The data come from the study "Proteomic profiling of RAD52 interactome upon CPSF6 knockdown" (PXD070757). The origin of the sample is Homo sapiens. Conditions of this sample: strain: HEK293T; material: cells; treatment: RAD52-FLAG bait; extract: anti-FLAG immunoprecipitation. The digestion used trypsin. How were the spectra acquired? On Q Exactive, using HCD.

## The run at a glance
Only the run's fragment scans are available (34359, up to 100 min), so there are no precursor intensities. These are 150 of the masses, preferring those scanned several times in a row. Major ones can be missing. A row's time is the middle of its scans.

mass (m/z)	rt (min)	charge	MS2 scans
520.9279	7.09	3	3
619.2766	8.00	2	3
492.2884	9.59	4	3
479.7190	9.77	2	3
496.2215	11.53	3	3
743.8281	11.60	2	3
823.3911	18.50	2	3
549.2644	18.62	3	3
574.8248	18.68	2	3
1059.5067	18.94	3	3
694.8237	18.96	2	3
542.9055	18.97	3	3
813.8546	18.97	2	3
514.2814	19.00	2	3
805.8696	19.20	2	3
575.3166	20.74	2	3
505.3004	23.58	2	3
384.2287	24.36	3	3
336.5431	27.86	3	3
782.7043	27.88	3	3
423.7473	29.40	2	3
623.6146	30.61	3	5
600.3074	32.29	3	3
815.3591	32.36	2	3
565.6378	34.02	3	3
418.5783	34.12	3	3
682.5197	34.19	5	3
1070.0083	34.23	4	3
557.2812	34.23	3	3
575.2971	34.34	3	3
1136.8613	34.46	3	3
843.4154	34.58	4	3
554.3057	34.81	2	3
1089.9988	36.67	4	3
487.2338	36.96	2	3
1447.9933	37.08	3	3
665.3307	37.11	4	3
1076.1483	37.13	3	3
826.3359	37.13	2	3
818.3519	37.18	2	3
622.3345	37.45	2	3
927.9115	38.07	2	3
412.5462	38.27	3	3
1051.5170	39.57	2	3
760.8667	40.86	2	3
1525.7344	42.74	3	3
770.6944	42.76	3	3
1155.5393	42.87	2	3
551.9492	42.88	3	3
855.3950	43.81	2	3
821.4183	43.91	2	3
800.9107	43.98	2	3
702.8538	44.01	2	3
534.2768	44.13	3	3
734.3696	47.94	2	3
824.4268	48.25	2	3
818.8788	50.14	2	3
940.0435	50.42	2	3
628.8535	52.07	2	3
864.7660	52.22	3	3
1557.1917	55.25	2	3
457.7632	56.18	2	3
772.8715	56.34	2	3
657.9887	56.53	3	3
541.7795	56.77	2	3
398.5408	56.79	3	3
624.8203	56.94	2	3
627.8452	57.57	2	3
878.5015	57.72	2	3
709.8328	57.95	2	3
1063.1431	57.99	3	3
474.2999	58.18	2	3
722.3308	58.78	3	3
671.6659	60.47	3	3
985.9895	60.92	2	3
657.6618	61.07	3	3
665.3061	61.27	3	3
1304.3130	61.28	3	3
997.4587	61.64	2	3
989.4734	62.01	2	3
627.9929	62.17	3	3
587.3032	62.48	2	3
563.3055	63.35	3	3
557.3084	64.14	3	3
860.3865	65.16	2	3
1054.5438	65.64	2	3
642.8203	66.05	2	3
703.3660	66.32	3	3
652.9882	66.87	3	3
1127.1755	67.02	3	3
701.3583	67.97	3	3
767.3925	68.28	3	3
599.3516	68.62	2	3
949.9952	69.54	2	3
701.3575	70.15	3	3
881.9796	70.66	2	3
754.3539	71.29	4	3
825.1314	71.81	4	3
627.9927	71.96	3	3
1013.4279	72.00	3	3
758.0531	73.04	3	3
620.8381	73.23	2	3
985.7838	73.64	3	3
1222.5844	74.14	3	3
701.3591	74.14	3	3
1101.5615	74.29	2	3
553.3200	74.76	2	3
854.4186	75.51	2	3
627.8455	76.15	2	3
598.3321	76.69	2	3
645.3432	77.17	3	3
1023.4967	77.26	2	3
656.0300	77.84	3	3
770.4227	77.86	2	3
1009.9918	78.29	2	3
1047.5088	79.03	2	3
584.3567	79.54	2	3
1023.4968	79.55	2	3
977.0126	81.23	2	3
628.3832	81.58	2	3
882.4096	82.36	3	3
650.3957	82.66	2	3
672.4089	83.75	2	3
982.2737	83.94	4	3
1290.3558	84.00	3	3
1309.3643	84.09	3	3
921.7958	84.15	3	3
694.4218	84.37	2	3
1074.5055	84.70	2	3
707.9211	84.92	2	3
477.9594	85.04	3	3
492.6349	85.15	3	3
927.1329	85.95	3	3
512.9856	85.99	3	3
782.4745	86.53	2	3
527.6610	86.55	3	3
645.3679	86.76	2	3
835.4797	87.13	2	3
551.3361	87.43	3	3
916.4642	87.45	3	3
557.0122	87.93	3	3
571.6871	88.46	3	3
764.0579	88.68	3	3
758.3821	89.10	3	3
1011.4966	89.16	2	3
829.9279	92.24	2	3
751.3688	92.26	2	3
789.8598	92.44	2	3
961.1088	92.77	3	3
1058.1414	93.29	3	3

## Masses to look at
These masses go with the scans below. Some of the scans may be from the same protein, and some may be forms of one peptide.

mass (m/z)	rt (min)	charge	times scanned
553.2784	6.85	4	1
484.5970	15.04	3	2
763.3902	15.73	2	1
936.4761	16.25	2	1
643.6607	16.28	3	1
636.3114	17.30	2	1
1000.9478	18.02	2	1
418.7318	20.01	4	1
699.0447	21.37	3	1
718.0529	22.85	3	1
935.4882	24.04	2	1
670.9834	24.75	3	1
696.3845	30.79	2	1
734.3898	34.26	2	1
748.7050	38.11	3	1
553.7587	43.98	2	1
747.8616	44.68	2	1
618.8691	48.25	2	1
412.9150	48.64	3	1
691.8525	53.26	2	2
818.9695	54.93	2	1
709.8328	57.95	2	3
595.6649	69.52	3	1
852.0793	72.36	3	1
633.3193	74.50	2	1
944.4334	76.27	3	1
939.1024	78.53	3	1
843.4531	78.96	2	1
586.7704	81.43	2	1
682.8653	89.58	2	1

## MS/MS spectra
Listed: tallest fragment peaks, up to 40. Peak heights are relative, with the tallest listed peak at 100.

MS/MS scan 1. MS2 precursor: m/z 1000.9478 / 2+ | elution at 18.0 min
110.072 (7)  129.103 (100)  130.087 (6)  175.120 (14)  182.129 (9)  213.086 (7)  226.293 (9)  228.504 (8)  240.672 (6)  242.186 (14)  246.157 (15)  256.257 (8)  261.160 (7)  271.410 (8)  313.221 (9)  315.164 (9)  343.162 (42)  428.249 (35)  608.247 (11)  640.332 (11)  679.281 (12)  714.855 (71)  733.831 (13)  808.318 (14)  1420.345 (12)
Assigned peaks:
y1 +R 175.120
y5 608.247
y6 +A 679.281
y7 +E 808.318
b2 +IK 242.186
b3 +A 313.221
b4 +D 428.249
b6 +PD 640.332
KAD internal 315.164
Sequences that fit:
1. IKADPDGPEAQAEAC[+57.0215]SGER (prob. 0.90)

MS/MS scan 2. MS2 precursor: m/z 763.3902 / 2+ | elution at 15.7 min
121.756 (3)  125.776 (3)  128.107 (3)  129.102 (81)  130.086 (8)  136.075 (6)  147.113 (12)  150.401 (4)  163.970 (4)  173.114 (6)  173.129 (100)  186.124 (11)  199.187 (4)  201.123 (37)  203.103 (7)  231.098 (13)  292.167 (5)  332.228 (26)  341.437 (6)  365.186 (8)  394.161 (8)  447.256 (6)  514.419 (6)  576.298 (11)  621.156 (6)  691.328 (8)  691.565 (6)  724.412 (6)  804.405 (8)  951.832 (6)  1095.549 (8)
Assigned peaks:
y1 +K 147.113
y3 +GK 332.228
y4 +D 447.256
y5 +E 576.298
y6 +D 691.328
y7 +I 804.405
b2 +TV 201.123
y1-H2O 129.102
y1-NH3 130.086
a2 173.129
GK internal 186.124
TE-CO internal 203.103
TE internal 231.098
YK internal 292.167
TEY internal 394.161
Y immonium 136.075
Sequences that fit:
1. TVTEYKIDEDGKK (prob. 0.99)

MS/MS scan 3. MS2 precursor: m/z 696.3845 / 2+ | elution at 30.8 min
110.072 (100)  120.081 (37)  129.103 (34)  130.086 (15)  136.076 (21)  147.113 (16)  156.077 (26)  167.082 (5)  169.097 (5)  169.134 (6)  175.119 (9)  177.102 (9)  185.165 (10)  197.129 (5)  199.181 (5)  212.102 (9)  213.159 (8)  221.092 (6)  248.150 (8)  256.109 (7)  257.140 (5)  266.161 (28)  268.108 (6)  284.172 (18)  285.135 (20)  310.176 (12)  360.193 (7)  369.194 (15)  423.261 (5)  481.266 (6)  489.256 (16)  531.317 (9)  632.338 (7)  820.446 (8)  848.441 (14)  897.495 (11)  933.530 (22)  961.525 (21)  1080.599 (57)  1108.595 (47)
Assigned peaks:
y1 +K 147.113
y2 +H 284.172
b4 489.256
b7 +PVY 848.441
b8 +L 961.525
b8^2 481.266
b9 +F 1108.595
y1-H2O 129.103
y1-NH3 130.086
y2-H2O 266.161
a2 177.102
a7 820.446
a8 933.530
a9 1080.599
PV-CO internal 169.134
PV internal 197.129
FH-CO internal 257.140
FH internal 285.135
PVY internal 360.193
H immonium 110.072
F immonium 120.081
Y immonium 136.076
Sequences that fit:
1. GFQRPVYLFHK (prob. 0.99)

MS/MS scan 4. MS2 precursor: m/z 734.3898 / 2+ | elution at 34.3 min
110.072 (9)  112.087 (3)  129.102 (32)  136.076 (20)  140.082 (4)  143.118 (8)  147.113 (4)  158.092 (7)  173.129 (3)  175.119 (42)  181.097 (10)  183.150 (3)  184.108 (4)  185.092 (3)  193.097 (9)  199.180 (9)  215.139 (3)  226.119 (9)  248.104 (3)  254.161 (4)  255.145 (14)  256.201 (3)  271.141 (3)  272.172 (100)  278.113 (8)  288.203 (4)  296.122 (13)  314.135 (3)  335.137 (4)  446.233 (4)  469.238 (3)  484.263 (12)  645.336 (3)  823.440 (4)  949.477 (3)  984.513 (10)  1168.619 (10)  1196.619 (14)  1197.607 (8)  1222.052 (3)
Assigned peaks:
y1 +R 175.119
y2 +P 272.172
y5 +MIE 645.336
y8 +PLE 984.513
b2 +[+57.0215]-VN 271.141
b4 +GR 484.263
b7 +PLE 823.440
b10 +MIE 1196.619
y1-NH3 158.092
y2-H2O 254.161
y2-NH3 255.145
b8-NH3^2 469.238
a1 129.102
a10 1168.619
R-NH3 immonium 112.087
Sequences that fit:
1. [+57.0215]-VNGRPLEMIEPR (prob. 0.40)

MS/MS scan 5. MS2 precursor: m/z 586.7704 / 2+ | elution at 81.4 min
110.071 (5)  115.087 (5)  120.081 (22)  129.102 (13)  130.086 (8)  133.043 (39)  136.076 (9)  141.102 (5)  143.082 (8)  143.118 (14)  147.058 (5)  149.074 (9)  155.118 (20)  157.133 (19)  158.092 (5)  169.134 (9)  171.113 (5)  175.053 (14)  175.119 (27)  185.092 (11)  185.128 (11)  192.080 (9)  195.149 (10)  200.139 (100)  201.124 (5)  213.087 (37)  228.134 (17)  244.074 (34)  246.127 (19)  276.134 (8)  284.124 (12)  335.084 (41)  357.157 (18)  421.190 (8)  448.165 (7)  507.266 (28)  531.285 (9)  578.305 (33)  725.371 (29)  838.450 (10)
Assigned peaks:
y1 +R 175.119
y4 +GFQ 507.266
y5 +A 578.305
y6 +F 725.371
y7 +L 838.450
b1 +[+43.0058]-M 175.053
b2 +C[+57.0215] 335.084
b3 +L 448.165
y1-NH3 158.092
a1 147.058
FAG internal 276.134
C[+57.0215]LF internal 421.190
F immonium 120.081
C(cam) immonium 133.043
Sequences that fit:
1. [+43.0058]-MC[+57.0215]LFAGFQR (prob. 0.90)

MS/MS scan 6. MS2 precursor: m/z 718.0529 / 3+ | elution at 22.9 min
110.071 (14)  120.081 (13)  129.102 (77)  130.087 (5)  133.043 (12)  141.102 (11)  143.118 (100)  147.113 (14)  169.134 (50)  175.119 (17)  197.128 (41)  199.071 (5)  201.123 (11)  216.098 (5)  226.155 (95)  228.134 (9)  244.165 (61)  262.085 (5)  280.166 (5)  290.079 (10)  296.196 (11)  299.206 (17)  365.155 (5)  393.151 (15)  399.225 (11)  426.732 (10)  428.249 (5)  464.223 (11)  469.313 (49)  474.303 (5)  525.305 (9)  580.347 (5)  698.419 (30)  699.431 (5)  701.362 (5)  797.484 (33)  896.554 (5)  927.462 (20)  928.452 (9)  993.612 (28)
Assigned peaks:
y1 +K 147.113
y2 +P 244.165
y4 +PK 469.313
y6 +TQ 698.419
y7 +V 797.484
y8 +V 896.554
y9 +P 993.612
y16^2 927.462
b2 +[+57.0215]-IK 299.206
b3 +E 428.249
y1-H2O 129.102
y1-NH3 130.087
y2-H2O 226.155
y5-NH3 580.347
b2-H2O^2 141.102
b7-H2O^2 426.732
a1 143.118
PV-CO internal 169.134
PV internal 197.128
VT internal 201.123
NT internal 216.098
LN internal 228.134
TC[+57.0215] internal 262.085
C[+57.0215]E internal 290.079
PVV internal 296.196
PVVTQ internal 525.305
C(cam) immonium 133.043
Sequences that fit:
1. [+57.0215]-IKELNNTC[+57.0215]EPVVTQPKPK (prob. 0.70)

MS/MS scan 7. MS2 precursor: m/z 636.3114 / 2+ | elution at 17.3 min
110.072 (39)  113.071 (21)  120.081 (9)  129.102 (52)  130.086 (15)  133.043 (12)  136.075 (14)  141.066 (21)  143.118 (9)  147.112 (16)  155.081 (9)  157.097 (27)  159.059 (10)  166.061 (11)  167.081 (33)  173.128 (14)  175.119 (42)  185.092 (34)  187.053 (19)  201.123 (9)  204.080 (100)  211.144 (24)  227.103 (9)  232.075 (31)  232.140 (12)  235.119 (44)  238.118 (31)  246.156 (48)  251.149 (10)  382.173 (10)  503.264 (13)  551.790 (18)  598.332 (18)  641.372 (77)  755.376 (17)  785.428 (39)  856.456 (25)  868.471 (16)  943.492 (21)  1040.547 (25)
Assigned peaks:
y1 +R 175.119
y2 +G 232.140
y7 641.372
y9 +GS 785.428
y10 +A 856.456
y11 +S 943.492
y12 +P 1040.547
b2 +C[+57.0215]A 232.075
a1 133.043
a2 204.080
Sequences that fit:
1. C[+57.0215]APSAGSPAAAVGR (prob. 0.99)

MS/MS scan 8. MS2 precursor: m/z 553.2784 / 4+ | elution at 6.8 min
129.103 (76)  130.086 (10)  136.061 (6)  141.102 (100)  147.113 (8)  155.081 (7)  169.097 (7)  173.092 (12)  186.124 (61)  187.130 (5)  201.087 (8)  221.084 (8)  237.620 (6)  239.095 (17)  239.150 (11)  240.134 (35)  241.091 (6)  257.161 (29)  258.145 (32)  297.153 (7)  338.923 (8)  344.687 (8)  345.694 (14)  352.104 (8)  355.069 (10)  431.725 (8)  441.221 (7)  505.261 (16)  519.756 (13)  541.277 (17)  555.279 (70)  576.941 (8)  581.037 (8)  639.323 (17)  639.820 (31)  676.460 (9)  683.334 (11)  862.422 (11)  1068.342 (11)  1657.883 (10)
Assigned peaks:
y1 +K 147.113
y4 +TEQ 505.261
y6^2 +GK 345.694
y8 +GD 862.422
y8^2 431.725
b1 +[+57.0215]-K 186.124
b2 +A 257.161
b12^2 519.756
b13^2 +A 555.279
b15^2 +PA 639.323
y1-H2O 129.103
y1-NH3 130.086
y2-NH3 258.145
b2-H2O 239.150
b2-NH3 240.134
AP-CO internal 141.102
PG internal 155.081
AP internal 169.097
AE-CO internal 173.092
AE internal 201.087
GAPA internal 297.153
Sequences that fit:
1. [+57.0215]-KAEGGGGGGRPGAPAAGDGKTEQK (prob. 0.35)
2. K[+57.0215]AEGGGGGGRPGAPAAGDGKTEQK (prob. 0.05)
The site of the modification is ambiguous.

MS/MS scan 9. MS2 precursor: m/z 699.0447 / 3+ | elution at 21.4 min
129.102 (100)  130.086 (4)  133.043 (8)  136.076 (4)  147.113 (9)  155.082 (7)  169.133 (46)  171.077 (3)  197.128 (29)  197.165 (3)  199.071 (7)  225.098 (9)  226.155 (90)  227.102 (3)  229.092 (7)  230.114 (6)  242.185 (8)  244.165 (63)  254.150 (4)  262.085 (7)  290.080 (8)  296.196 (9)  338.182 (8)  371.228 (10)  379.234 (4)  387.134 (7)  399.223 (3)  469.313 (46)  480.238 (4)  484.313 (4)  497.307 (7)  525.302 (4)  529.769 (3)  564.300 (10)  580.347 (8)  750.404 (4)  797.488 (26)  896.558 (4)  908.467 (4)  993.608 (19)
Assigned peaks:
y1 +K 147.113
y2 +P 244.165
y4 +PK 469.313
y7 +VTQ 797.488
y8 +V 896.558
y9 +P 993.608
y9^2 497.307
b2 +IK 242.185
b3 +E 371.228
b4 +L 484.313
y1-H2O 129.102
y1-NH3 130.086
y2-H2O 226.155
b5-H2O 580.347
PVV internal 296.196
C[+57.0215]EP internal 387.134
PVVTQ internal 525.302
C(cam) immonium 133.043
Sequences that fit:
1. IKELNNTC[+57.0215]EPVVTQPKPK (prob. 0.99)

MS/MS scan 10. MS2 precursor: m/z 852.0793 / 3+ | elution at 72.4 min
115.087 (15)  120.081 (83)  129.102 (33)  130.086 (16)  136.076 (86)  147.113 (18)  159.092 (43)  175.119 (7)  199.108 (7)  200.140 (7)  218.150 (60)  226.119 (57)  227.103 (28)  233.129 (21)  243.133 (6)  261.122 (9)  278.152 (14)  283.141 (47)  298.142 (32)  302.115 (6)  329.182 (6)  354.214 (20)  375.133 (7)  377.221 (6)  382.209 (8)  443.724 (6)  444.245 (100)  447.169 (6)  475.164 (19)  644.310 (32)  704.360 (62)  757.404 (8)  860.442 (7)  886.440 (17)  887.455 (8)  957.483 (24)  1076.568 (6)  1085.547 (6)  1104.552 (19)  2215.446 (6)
Assigned peaks:
y1 +K 147.113
y2 +A 218.150
y4 +PE 444.245
y6 +PY 704.360
y8 +GV 860.442
y10 +PQ 1085.547
b5 644.310
b6 +L 757.404
b7 +E 886.440
b7^2 443.724
b8 +A 957.483
b9 +F 1104.552
y1-H2O 129.102
y1-NH3 130.086
y2-H2O 200.140
y3-H2O 329.182
PE-CO internal 199.108
PQ internal 226.119
PE internal 227.103
PY-CO internal 233.129
EL internal 243.133
PY internal 261.122
PQG internal 283.141
PEA internal 298.142
PQGV internal 382.209
F immonium 120.081
Y immonium 136.076
Sequences that fit:
1. [+57.0215]-RGPFELEAFYSDPQGVPYPEAK (prob. 0.50)
2. RGPFE[+57.0215]LEAFYSDPQGVPYPEAK (prob. 0.05)
The site of the modification is ambiguous.

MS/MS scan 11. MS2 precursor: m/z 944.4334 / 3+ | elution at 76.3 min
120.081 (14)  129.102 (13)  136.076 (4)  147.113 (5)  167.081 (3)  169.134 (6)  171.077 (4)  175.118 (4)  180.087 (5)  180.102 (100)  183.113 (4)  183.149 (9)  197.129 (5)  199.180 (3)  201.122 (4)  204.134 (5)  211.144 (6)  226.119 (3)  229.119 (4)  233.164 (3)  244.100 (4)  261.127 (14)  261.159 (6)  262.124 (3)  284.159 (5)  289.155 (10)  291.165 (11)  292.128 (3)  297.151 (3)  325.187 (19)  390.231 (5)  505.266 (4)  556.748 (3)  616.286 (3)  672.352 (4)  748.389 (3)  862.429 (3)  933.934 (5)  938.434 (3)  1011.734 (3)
Assigned peaks:
y1 +K 147.113
y2 +G 204.134
y3 +S 291.165
y4 +V 390.231
y5 +D 505.266
y7 +DK 748.389
y8 +N 862.429
y16^2 933.934
b2 +LM[+15.9949] 261.127
y1-H2O 129.102
b2-CH4SO 197.129
b3-CH4SO 284.159
prec-H2O^3 938.434
PLN internal 325.187
F immonium 120.081
Sequences that fit:
1. LM[+15.9949]SSNSTDLPLNIEC[+57.0215]FMNDKDVSGK (prob. 0.90)

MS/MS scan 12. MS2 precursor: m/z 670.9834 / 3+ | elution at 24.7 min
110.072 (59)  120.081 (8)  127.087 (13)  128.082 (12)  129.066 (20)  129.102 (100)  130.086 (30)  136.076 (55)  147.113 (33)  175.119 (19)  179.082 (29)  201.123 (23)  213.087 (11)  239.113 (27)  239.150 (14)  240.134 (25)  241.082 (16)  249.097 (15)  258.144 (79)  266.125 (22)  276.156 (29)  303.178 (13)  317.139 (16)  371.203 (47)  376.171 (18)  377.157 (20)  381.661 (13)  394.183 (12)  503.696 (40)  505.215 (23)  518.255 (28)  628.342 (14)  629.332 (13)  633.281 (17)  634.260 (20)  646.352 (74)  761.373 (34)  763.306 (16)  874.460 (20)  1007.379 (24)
Assigned peaks:
y1 +K 147.113
y2 +E 276.156
y5 +VRD 646.352
y6 +D 761.373
y7 +L 874.460
b3 +QQH 394.183
y1-H2O 129.102
y1-NH3 130.086
y2-H2O 258.144
y5-H2O 628.342
y5-NH3 629.332
b2-H2O 239.113
b3-H2O 376.171
b3-NH3 377.157
b4-NH3 505.215
b5-NH3 634.260
b5-H2O^2 317.139
b6-NH3 763.306
b6-H2O^2 381.661
b8-NH3 1007.379
b8-H2O^2 503.696
QH internal 266.125
DVR internal 371.203
H immonium 110.072
Sequences that fit:
1. QQHQEEEDILDVRDEK (prob. 0.90)

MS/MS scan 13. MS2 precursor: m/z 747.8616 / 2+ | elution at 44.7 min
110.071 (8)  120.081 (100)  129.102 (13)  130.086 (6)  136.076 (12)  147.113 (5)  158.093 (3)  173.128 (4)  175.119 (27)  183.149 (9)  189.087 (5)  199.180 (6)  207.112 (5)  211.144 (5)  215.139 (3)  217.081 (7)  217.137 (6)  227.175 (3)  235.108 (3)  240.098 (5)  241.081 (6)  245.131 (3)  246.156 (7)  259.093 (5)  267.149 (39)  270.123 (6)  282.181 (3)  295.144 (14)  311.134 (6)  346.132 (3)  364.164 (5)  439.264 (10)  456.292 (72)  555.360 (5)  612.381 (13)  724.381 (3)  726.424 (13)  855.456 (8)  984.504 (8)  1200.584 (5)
Assigned peaks:
y1 +R 175.119
y2 +A 246.156
y4 +PI 456.292
y5 +V 555.360
y6 +G 612.381
y7 +N 726.424
y9 +EE 984.504
y11 +SE 1200.584
b2 +FF 295.144
y1-NH3 158.093
y4-NH3 439.264
b3-H2O 364.164
a2 267.149
PI-CO internal 183.149
SE-CO internal 189.087
FS-CO internal 207.112
PI internal 211.144
SE internal 217.081
FS internal 235.108
EE-H2O internal 241.081
EE internal 259.093
PIA internal 282.181
F immonium 120.081
Sequences that fit:
1. FFSEEENGVPIAR (prob. 0.99)

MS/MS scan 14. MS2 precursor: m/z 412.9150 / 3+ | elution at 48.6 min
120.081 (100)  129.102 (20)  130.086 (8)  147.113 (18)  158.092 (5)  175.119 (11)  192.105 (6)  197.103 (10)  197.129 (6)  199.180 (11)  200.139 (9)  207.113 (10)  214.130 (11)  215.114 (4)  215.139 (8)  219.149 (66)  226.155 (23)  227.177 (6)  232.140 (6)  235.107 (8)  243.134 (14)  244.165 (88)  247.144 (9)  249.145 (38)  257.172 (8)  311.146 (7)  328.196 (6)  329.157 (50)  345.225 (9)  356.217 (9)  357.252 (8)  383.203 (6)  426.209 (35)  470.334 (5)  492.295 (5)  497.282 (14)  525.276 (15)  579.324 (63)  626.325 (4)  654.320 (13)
Assigned peaks:
y1 +K 147.113
y2 +P 244.165
y3 +I 357.252
y4 +L 470.334
b2 +GR 214.130
b3 +D 329.157
b4 +P 426.209
b5 +V 525.276
b6 +E 654.320
y1-H2O 129.102
y1-NH3 130.086
y2-H2O 226.155
b2-NH3 197.103
b3-H2O 311.146
a5 497.282
a6 626.325
EIL internal 356.217
Sequences that fit:
1. GRDPVEILIPK (prob. 0.99)

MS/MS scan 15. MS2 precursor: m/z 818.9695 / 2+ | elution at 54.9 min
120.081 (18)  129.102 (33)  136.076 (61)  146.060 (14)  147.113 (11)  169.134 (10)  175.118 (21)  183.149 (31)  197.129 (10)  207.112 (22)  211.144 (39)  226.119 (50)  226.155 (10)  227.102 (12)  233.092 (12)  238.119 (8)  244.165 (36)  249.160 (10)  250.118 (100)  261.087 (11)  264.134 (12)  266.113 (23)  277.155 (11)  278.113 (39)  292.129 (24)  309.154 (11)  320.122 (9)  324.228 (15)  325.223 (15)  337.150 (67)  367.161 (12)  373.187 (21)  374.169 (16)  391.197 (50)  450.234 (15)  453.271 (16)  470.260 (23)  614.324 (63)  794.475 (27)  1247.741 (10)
Assigned peaks:
y1 +K 147.113
y2 +P 244.165
y4 +PE 470.260
y7 +PVK 794.475
b2 +NY 278.113
b3 +L 391.197
y1-H2O 129.102
y2-H2O 226.155
b2-NH3 261.087
b3-H2O 373.187
b3-NH3 374.169
a2 250.118
LPL internal 324.228
PVK internal 325.223
PLLE internal 453.271
Y immonium 136.076
Sequences that fit:
1. NYLPLLEPVKPEPK (prob. 0.90)

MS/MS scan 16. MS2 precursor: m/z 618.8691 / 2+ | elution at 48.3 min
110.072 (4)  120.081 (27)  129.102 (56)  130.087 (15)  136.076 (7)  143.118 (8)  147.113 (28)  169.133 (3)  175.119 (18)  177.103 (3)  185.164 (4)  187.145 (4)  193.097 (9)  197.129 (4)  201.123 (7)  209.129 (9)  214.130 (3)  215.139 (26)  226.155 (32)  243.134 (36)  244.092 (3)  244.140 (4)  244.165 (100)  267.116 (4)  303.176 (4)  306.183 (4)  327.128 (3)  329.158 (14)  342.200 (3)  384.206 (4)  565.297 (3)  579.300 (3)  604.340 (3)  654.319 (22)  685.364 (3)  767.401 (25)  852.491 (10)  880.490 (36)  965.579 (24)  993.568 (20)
The same neutral mass as scan 14, in a different charge state and at about the same time. Recurring here: that scan's b2, b3, b6, y1 and y2.
Assigned peaks:
y1 +K 147.113
y2 +P 244.165
b2 +GR 214.130
b3 +D 329.158
b6 +PVE 654.319
b7 +I 767.401
b7^2 384.206
b8 +L 880.490
b9 +I 993.568
y1-H2O 129.102
y1-NH3 130.087
y2-H2O 226.155
a8 852.491
a9 965.579
PV-CO internal 169.133
PV internal 197.129
EI-CO internal 215.139
EI internal 243.134
VEI internal 342.200
Sequences that fit:
1. GRDPVEILIPK (prob. 0.99)

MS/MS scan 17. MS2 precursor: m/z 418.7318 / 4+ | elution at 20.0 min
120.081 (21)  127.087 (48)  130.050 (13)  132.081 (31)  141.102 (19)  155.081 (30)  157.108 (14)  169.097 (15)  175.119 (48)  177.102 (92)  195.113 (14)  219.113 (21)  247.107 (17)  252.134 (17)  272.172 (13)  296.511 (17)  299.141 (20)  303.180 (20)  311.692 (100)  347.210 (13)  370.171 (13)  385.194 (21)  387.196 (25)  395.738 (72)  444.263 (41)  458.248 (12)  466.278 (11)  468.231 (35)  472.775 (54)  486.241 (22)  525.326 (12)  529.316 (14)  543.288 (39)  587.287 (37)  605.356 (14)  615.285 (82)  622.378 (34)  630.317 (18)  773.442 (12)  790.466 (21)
Assigned peaks:
y1 +R 175.119
y2 +P 272.172
y4 +PR 525.326
y5 +P 622.378
y5^2 311.692
y6^2 +A 347.210
y7 +P 790.466
y7^2 395.738
y8^2 +P 444.263
y8^3 296.511
y9^2 +G 472.775
y10^2 +L 529.316
b5 385.194
b6 +T 486.241
b7 +E 615.285
y1-H2O 157.108
y5-NH3 605.356
y5-NH3^2 303.180
y7-NH3 773.442
b6-H2O 468.231
b7-H2O^2 299.141
a6 458.248
a7 587.287
GP-CO internal 127.087
PA-CO internal 141.102
GP internal 155.081
PA internal 169.097
PP internal 195.113
GPP internal 252.134
Sequences that fit:
1. RGGGGTELGPPAPPRPR (prob. 0.99)

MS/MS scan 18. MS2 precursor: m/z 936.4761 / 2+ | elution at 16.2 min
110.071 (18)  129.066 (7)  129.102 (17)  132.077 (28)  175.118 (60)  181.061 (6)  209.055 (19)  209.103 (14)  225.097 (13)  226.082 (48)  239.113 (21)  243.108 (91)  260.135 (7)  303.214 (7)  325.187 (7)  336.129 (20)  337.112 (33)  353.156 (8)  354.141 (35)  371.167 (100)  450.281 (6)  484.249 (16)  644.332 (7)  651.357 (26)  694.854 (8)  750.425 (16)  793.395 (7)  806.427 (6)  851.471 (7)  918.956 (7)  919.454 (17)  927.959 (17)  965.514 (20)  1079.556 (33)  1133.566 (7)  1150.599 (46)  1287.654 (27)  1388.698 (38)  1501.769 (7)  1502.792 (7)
Assigned peaks:
y1 +R 175.118
y2 +K 303.214
y3 +F 450.281
y5 +SN 651.357
y6 +V 750.425
y7 +T 851.471
y8 +N 965.514
y9 +N 1079.556
y10 +A 1150.599
y11 +H 1287.654
y11^2 644.332
y12 +T 1388.698
y12^2 694.854
b2 +NQ 243.108
b3 +Q 371.167
b4 +I 484.249
b7 +THA 793.395
y10-NH3 1133.566
y14-H2O^2 806.427
b2-H2O 225.097
b2-NH3 226.082
b3-H2O 353.156
b3-NH3 354.141
prec-NH3^2 927.959
HA internal 209.103
TH internal 239.113
H immonium 110.071
Sequences that fit:
1. NQQITHANNTVSNFKR (prob. 0.99)

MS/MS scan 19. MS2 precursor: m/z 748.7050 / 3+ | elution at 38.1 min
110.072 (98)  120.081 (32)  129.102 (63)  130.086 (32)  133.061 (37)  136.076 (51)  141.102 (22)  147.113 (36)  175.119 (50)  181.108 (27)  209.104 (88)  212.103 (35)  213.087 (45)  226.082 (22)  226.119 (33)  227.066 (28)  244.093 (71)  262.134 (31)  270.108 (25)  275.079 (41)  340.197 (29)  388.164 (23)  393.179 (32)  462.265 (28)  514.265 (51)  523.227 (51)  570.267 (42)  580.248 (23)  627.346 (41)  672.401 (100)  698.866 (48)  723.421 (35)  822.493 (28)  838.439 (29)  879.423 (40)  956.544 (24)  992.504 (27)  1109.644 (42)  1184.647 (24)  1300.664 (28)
Assigned peaks:
y1 +K 147.113
y3 +MD 393.179
y8 879.423
y9 +L 992.504
b2 +HA 209.104
b5 +AEN 523.227
b10^2 570.267
y1-H2O 129.102
y1-NH3 130.086
b3-H2O 262.134
a2 181.108
PGK[+57.0215] internal 340.197
H immonium 110.072
Y immonium 136.076
Sequences that fit:
1. HAAENPGK[+57.0215]YNILGTNTIMDK (prob. 0.25)
2. HAAE[+57.0215]NPGKYNILGTNTIMDK (prob. 0.10)
3. [+57.0215]-HAAENPGKYNILGTNTIMDK (prob. 0.05)
The site of the modification is ambiguous.

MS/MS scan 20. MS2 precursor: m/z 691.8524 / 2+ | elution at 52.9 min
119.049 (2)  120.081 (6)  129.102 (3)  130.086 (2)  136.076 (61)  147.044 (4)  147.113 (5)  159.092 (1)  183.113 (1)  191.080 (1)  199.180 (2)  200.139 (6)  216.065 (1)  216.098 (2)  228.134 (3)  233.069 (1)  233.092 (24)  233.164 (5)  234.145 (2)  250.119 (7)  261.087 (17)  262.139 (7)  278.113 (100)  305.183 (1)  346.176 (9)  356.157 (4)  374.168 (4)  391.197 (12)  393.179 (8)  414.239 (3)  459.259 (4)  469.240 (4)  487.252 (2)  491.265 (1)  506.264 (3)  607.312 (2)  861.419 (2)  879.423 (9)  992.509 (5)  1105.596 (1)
Assigned peaks:
y1 +K 147.113
y2 +D 262.139
y3 +M 393.179
y4 +I 506.264
y5 +T 607.312
y8 +GTN 879.423
y9 +L 992.509
y10 +I 1105.596
b2 +YN 278.113
b3 +I 391.197
y1-H2O 129.102
y1-NH3 130.086
y8-H2O 861.419
b2-NH3 261.087
b3-NH3 374.168
b4-NH3 487.252
a2 250.119
NI-CO internal 200.139
TN internal 216.098
NI internal 228.134
Y immonium 136.076
Sequences that fit:
1. YNILGTNTIMDK (prob. 0.99)

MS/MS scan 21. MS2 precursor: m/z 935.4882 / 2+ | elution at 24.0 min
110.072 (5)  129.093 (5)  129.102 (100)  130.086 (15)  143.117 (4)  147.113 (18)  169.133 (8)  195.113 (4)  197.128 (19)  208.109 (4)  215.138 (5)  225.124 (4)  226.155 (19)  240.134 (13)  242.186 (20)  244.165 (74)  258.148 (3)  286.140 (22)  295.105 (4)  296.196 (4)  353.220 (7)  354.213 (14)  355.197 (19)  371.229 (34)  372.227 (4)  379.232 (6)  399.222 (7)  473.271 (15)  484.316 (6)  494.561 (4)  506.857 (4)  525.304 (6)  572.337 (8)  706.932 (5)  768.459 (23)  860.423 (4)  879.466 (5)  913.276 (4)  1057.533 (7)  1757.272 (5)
Against scan 9, this peptide measures about 225.15 Da lighter. Recurring here: scan 9's b2, b3, b4, y1 and y2. Moved by the same mass: that scan's y7 to 572.337 (y5 here), y9 to 768.459 (y7 here).
Assigned peaks:
y1 +K 147.113
y2 +P 244.165
y3 +Q 372.227
y4 +T 473.271
y5 +V 572.337
y7 +PV 768.459
y9 +C[+57.0215]E 1057.533
b2 +IK 242.186
b3 +E 371.229
b4 +L 484.316
y1-H2O 129.102
y1-NH3 130.086
y2-H2O 226.155
y3-H2O 354.213
y3-NH3 355.197
b3-H2O 353.220
PV-CO internal 169.133
PV internal 197.128
PVV internal 296.196
PVVTQ internal 525.304
Sequences that fit:
1. IKELNNTC[+57.0215]EPVVTQPK (prob. 0.99)

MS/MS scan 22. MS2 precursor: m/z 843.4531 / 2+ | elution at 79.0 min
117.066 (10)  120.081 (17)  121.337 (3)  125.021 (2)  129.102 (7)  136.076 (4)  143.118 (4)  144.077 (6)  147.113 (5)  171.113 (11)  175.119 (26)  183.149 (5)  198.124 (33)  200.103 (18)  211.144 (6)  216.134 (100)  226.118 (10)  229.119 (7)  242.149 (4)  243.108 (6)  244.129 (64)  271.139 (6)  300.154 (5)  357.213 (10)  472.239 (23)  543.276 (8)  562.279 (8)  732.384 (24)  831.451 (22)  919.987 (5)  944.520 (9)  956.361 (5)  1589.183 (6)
Assigned peaks:
y1 +R 175.119
y4 +NC[+57.0215]L 562.279
y6 +GL 732.384
y7 +V 831.451
y8 +I 944.520
b2 +[+57.0215]-SV 244.129
b3 +L 357.213
b4 +D 472.239
b5 +A 543.276
b2-H2O 226.118
a1 117.066
a2 216.134
GL-CO internal 143.118
GL internal 171.113
AQ internal 200.103
LD internal 229.119
QI internal 242.149
AAQ internal 271.139
LDA internal 300.154
Sequences that fit:
1. [+57.0215]-SVLDAAQIVGLNC[+57.0215]LR (prob. 0.75)

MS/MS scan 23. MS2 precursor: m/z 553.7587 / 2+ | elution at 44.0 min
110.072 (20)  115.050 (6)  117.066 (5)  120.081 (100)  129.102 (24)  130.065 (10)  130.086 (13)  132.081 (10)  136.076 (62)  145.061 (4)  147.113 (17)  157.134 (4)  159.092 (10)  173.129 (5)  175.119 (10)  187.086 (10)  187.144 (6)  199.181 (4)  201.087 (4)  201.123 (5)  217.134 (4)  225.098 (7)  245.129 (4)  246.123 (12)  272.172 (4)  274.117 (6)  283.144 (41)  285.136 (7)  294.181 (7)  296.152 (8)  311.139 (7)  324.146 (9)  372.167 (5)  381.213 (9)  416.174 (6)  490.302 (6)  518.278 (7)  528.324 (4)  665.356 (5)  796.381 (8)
Assigned peaks:
y1 +K 147.113
y2 +F 294.181
y3 +S 381.213
y6 +MFH 796.381
b2 +FY 311.139
y1-H2O 129.102
y1-NH3 130.086
a2 283.144
HS internal 225.098
FH internal 285.136
FHS internal 372.167
MFH internal 416.174
H immonium 110.072
F immonium 120.081
Y immonium 136.076
Sequences that fit:
1. FYMFHSFK (prob. 0.98)

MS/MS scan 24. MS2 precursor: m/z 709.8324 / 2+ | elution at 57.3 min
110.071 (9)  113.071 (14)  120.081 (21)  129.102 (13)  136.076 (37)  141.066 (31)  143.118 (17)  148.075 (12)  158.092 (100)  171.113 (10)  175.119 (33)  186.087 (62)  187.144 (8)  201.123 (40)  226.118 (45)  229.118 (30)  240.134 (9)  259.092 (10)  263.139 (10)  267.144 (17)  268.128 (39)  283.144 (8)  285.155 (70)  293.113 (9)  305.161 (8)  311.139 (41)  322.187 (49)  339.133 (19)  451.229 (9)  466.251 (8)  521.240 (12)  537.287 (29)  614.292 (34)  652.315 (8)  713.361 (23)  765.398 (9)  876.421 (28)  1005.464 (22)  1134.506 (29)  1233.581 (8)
Assigned peaks:
y1 +R 175.119
y2 +F 322.187
y3 +E 451.229
y4 +Y 614.292
y5 +V 713.361
y6 +Y 876.421
y7 +E 1005.464
y8 +E 1134.506
y9 +V 1233.581
b2 +NA 186.087
b3 +V 285.155
y2-NH3 305.161
b3-H2O 267.144
b3-NH3 268.128
a2 158.092
AV-CO internal 143.118
AV internal 171.113
VE-CO internal 201.123
VE internal 229.118
EE internal 259.092
YV internal 263.139
EY internal 293.113
F immonium 120.081
Y immonium 136.076
Sequences that fit:
1. NAVEEYVYEFR (prob. 0.99)

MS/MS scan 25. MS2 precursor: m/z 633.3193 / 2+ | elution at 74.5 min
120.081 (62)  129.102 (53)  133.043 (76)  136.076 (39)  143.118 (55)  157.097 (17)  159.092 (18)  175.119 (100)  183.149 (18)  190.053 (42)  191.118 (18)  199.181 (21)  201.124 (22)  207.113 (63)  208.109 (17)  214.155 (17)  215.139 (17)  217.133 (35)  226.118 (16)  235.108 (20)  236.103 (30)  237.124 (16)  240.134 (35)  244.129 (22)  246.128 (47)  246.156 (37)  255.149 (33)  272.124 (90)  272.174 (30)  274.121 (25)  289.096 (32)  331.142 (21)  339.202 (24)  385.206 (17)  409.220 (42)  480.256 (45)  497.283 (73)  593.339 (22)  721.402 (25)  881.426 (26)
Assigned peaks:
y1 +R 175.119
y2 +A 246.156
y3 +Y 409.220
y4 +A 480.256
y5 +I 593.339
y6 +Q 721.402
y7 +C[+57.0215] 881.426
b2 +[+43.0058]-DI 272.124
b3 +I 385.206
a2 244.129
C(cam) immonium 133.043
Y immonium 136.076
Sequences that fit:
1. [+43.0058]-DIIC[+57.0215]QIAYAR (prob. 0.85)

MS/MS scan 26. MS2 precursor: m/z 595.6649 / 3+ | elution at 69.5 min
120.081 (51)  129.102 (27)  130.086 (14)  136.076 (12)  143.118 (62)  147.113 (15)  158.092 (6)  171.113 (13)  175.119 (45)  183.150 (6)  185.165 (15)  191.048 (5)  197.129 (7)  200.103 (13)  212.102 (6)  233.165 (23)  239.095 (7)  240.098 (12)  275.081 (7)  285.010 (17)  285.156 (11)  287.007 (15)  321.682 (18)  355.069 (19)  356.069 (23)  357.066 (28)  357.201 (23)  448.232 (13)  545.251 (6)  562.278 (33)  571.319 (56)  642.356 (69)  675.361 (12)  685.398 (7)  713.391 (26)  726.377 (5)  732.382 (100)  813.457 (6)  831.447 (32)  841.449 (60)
Assigned peaks:
y1 +R 175.119
y3 +C[+57.0215]L 448.232
y4 +N 562.278
y5 +L 675.361
y6 +G 732.382
y7 +V 831.447
b5 571.319
b6 +A 642.356
b6^2 321.682
b7 +A 713.391
b7^2 357.201
b8 +Q 841.449
y1-NH3 158.092
y4-NH3 545.251
a7 685.398
a8 813.457
GL-CO internal 143.118
GL internal 171.113
AQ internal 200.103
NC[+57.0215] internal 275.081
GLN internal 285.156
Sequences that fit:
1. RSVLDAAQIVGLNC[+57.0215]LR (prob. 0.99)

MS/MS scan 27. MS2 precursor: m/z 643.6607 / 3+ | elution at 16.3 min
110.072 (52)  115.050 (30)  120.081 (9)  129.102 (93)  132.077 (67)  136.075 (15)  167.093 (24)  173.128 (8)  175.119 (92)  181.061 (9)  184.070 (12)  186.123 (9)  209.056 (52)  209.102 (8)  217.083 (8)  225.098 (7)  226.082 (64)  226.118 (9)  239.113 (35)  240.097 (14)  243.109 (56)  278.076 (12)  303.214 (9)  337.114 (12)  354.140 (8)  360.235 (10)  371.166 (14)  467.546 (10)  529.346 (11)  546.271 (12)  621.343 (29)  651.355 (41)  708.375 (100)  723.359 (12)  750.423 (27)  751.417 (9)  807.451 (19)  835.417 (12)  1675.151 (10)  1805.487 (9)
Compared with scan 18, this peptide measures about 57.02 Da heavier. The peaks in common include that scan's b2, b3 and y1. Shifted by that mass, divided by the ion's charge: that scan's y2 to 360.235, y5 to 708.375, y6 to 807.451, y12^2 to 723.359.
Assigned peaks:
y1 +R 175.119
y2 +K[+57.0215] 360.235
y4 +NF 621.343
y5 +S 708.375
y6 +V 807.451
y12^2 723.359
b2 +NQ 243.109
b3 +Q 371.166
y14-NH3^2 835.417
b2-H2O 225.098
b2-NH3 226.082
b3-NH3 354.140
HA internal 209.102
TH internal 239.113
H immonium 110.072
F immonium 120.081
Sequences that fit:
1. NQQITHANNTVSNFK[+57.0215]R (prob. 0.55)
2. NQQITH[+57.0215]ANNTVSNFKR (prob. 0.15)
The site of the modification is ambiguous.

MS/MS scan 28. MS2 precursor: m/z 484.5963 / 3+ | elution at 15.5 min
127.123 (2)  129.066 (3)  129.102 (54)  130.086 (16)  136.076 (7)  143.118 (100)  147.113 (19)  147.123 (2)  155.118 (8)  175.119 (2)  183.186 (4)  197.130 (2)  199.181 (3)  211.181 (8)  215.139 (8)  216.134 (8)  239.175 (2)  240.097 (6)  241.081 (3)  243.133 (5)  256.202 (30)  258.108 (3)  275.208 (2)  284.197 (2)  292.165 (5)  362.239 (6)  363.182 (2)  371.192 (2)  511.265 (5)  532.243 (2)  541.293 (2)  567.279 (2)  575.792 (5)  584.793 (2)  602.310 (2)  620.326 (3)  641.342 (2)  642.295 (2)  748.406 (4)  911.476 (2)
Assigned peaks:
y1 +K 147.113
y2 +K 275.208
y3 +S 362.239
y5 +EE 620.326
y6 +K 748.406
y7 +Y 911.476
y9^2 +EQ 584.793
y10^2 +L 641.342
b2 +[+57.0215]-LL 284.197
b4 +EQ 541.293
y1-H2O 129.102
y1-NH3 130.086
y5-H2O 602.310
y8-H2O^2 511.265
y9-H2O^2 575.792
a1 143.118
a2 256.202
LE-CO internal 215.139
SK internal 216.134
EQ-H2O internal 240.097
LE internal 243.133
EQ internal 258.108
YK internal 292.165
LEQ internal 371.192
Y immonium 136.076
Sequences that fit:
1. [+57.0215]-LLEQYKEESKK (prob. 0.90)

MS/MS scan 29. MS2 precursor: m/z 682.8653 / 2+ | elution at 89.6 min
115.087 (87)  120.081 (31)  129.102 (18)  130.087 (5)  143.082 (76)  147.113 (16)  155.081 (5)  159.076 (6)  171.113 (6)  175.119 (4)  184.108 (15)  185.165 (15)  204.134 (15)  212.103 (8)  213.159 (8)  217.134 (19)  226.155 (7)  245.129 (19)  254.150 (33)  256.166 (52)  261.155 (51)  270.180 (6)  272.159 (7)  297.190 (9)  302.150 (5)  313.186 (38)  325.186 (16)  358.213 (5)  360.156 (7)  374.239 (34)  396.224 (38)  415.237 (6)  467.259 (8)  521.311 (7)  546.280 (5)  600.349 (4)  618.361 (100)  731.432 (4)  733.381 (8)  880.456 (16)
Assigned peaks:
y1 +K 147.113
y2 +G 204.134
y3 +G 261.155
y4 +L 374.239
y5 +F 521.311
y6 +P 618.361
y7 +D 733.381
y8 +F 880.456
b1 +[+43.0058]-V 143.082
b2 +L 256.166
b3 +G 313.186
y1-H2O 129.102
y1-NH3 130.087
y11-H2O^2 546.280
b4-H2O 396.224
b5-H2O 467.259
a1 115.087
GT internal 159.076
LG internal 171.113
PF-CO internal 217.134
PF internal 245.129
LGT-H2O internal 254.150
LGT internal 272.159
PFL internal 358.213
FDP internal 360.156
F immonium 120.081
Sequences that fit:
1. [+43.0058]-VLGTAFDPFLGGK (prob. 0.90)

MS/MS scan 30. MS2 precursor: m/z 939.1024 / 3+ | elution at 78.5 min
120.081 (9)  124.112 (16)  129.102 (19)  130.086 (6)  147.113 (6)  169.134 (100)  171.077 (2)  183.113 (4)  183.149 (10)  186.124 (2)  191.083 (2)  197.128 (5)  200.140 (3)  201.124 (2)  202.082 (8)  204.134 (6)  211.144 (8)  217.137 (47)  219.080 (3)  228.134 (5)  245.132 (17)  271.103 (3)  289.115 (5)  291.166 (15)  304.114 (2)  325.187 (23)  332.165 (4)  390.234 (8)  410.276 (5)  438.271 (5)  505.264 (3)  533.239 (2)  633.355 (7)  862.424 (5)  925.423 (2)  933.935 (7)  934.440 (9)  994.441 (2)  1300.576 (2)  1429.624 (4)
Compared with scan 11, this peptide measures about 15.99 Da lighter. Shared peaks include scan 11's y1, y2, y3, y4, y5, y8 and y16^2. Shifted by that mass: scan 11's b2 to 245.132.
Assigned peaks:
y1 +K 147.113
y2 +G 204.134
y3 +S 291.166
y4 +V 390.234
y5 +D 505.264
y6 +K 633.355
y8 +ND 862.424
y11 +C[+57.0215]FM 1300.576
y12 +E 1429.624
y16^2 933.935
b2 +LM 245.132
b3 +S 332.165
b5 +SN 533.239
y1-H2O 129.102
y1-NH3 130.086
y2-H2O 186.124
y16-NH3^2 925.423
a2 217.137
SSN-H2O internal 271.103
SSN internal 289.115
STD internal 304.114
PLN internal 325.187
LPLN internal 438.271
F immonium 120.081
y16^2+i 934.440
Sequences that fit:
1. LMSSNSTDLPLNIEC[+57.0215]FMNDKDVSGK (prob. 0.99)

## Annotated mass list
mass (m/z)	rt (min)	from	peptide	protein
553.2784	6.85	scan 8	[+57.0215]-KAEGGGGGGRPGAPAAGDGKTEQK (only a guess)	HNRNPU, if the peptide is right
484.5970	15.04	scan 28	[+57.0215]-LLEQYKEESKK	HNRNPU
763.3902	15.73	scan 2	TVTEYKIDEDGKK	EIF3G
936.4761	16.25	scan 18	NQQITHANNTVSNFKR	HSPH1
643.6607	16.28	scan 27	NQQITHANNTVSNFK[+57.0215]R (uncertain)	HSPH1, if the peptide is right
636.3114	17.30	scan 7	C[+57.0215]APSAGSPAAAVGR	MEPCE
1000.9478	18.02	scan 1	IKADPDGPEAQAEAC[+57.0215]SGER	NHP2
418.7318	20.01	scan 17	RGGGGTELGPPAPPRPR	MEPCE
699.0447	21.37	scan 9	IKELNNTC[+57.0215]EPVVTQPKPK	HSPH1
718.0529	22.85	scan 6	[+57.0215]-IKELNNTC[+57.0215]EPVVTQPKPK (uncertain)	HSPH1, if the peptide is right
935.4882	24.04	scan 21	IKELNNTC[+57.0215]EPVVTQPK	HSPH1
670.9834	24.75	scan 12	QQHQEEEDILDVRDEK	GPATCH4
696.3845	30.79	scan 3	GFQRPVYLFHK	MEPCE
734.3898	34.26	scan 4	[+57.0215]-VNGRPLEMIEPR (only a guess)	RPS16, if the peptide is right
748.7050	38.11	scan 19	HAAENPGK[+57.0215]YNILGTNTIMDK (only a guess)	HNRNPU, if the peptide is right
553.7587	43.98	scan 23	FYMFHSFK	CCNK
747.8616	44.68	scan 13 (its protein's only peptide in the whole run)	FFSEEENGVPIAR	TUBD1 (rests on one peptide)
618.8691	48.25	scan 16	GRDPVEILIPK	MEPCE
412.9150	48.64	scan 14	GRDPVEILIPK	MEPCE
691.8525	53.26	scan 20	YNILGTNTIMDK	HNRNPU
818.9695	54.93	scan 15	NYLPLLEPVKPEPK	RBM27
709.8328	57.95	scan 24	NAVEEYVYEFR	HSPH1
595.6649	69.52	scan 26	RSVLDAAQIVGLNC[+57.0215]LR	HSPH1
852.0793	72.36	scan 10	[+57.0215]-RGPFELEAFYSDPQGVPYPEAK (uncertain)	HSPH1, if the peptide is right
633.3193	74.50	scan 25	[+43.0058]-DIIC[+57.0215]QIAYAR	RPL5
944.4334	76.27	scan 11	LM[+15.9949]SSNSTDLPLNIEC[+57.0215]FMNDKDVSGK	HSPH1
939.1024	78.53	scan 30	LMSSNSTDLPLNIEC[+57.0215]FMNDKDVSGK	HSPH1
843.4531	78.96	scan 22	[+57.0215]-SVLDAAQIVGLNC[+57.0215]LR (uncertain)	HSPH1, if the peptide is right
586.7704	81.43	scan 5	[+43.0058]-MC[+57.0215]LFAGFQR	HNRNPU
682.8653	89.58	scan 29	[+43.0058]-VLGTAFDPFLGGK	HSPH1

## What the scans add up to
- Scans 3, 7, 14, 16 and 17: 4 peptides of 7SK snRNA methylphosphate capping enzyme (MEPCE, Q7L2J0). These scans cover residues 54-67, 117-133, 223-233 and 673-683 of its 689 residues.
- Scans 5, 20 and 28: 3 peptides of Heterogeneous nuclear ribonucleoprotein U (HNRNPU, Q00839). These scans cover residues 525-536, 593-601 and 665-675 of its 825 residues. Scans 8 and 19 may belong here too.
- Scans 9, 11, 18, 21, 24, 26, 29 and 30: 7 peptides of Heat shock protein 105 kDa (HSPH1, Q92598). These scans cover residues 54-69, 154-169, 222-234, 276-300, 636-646 and 789-806 of its 858 residues. Scans 6, 10, 22 and 27 may belong here too.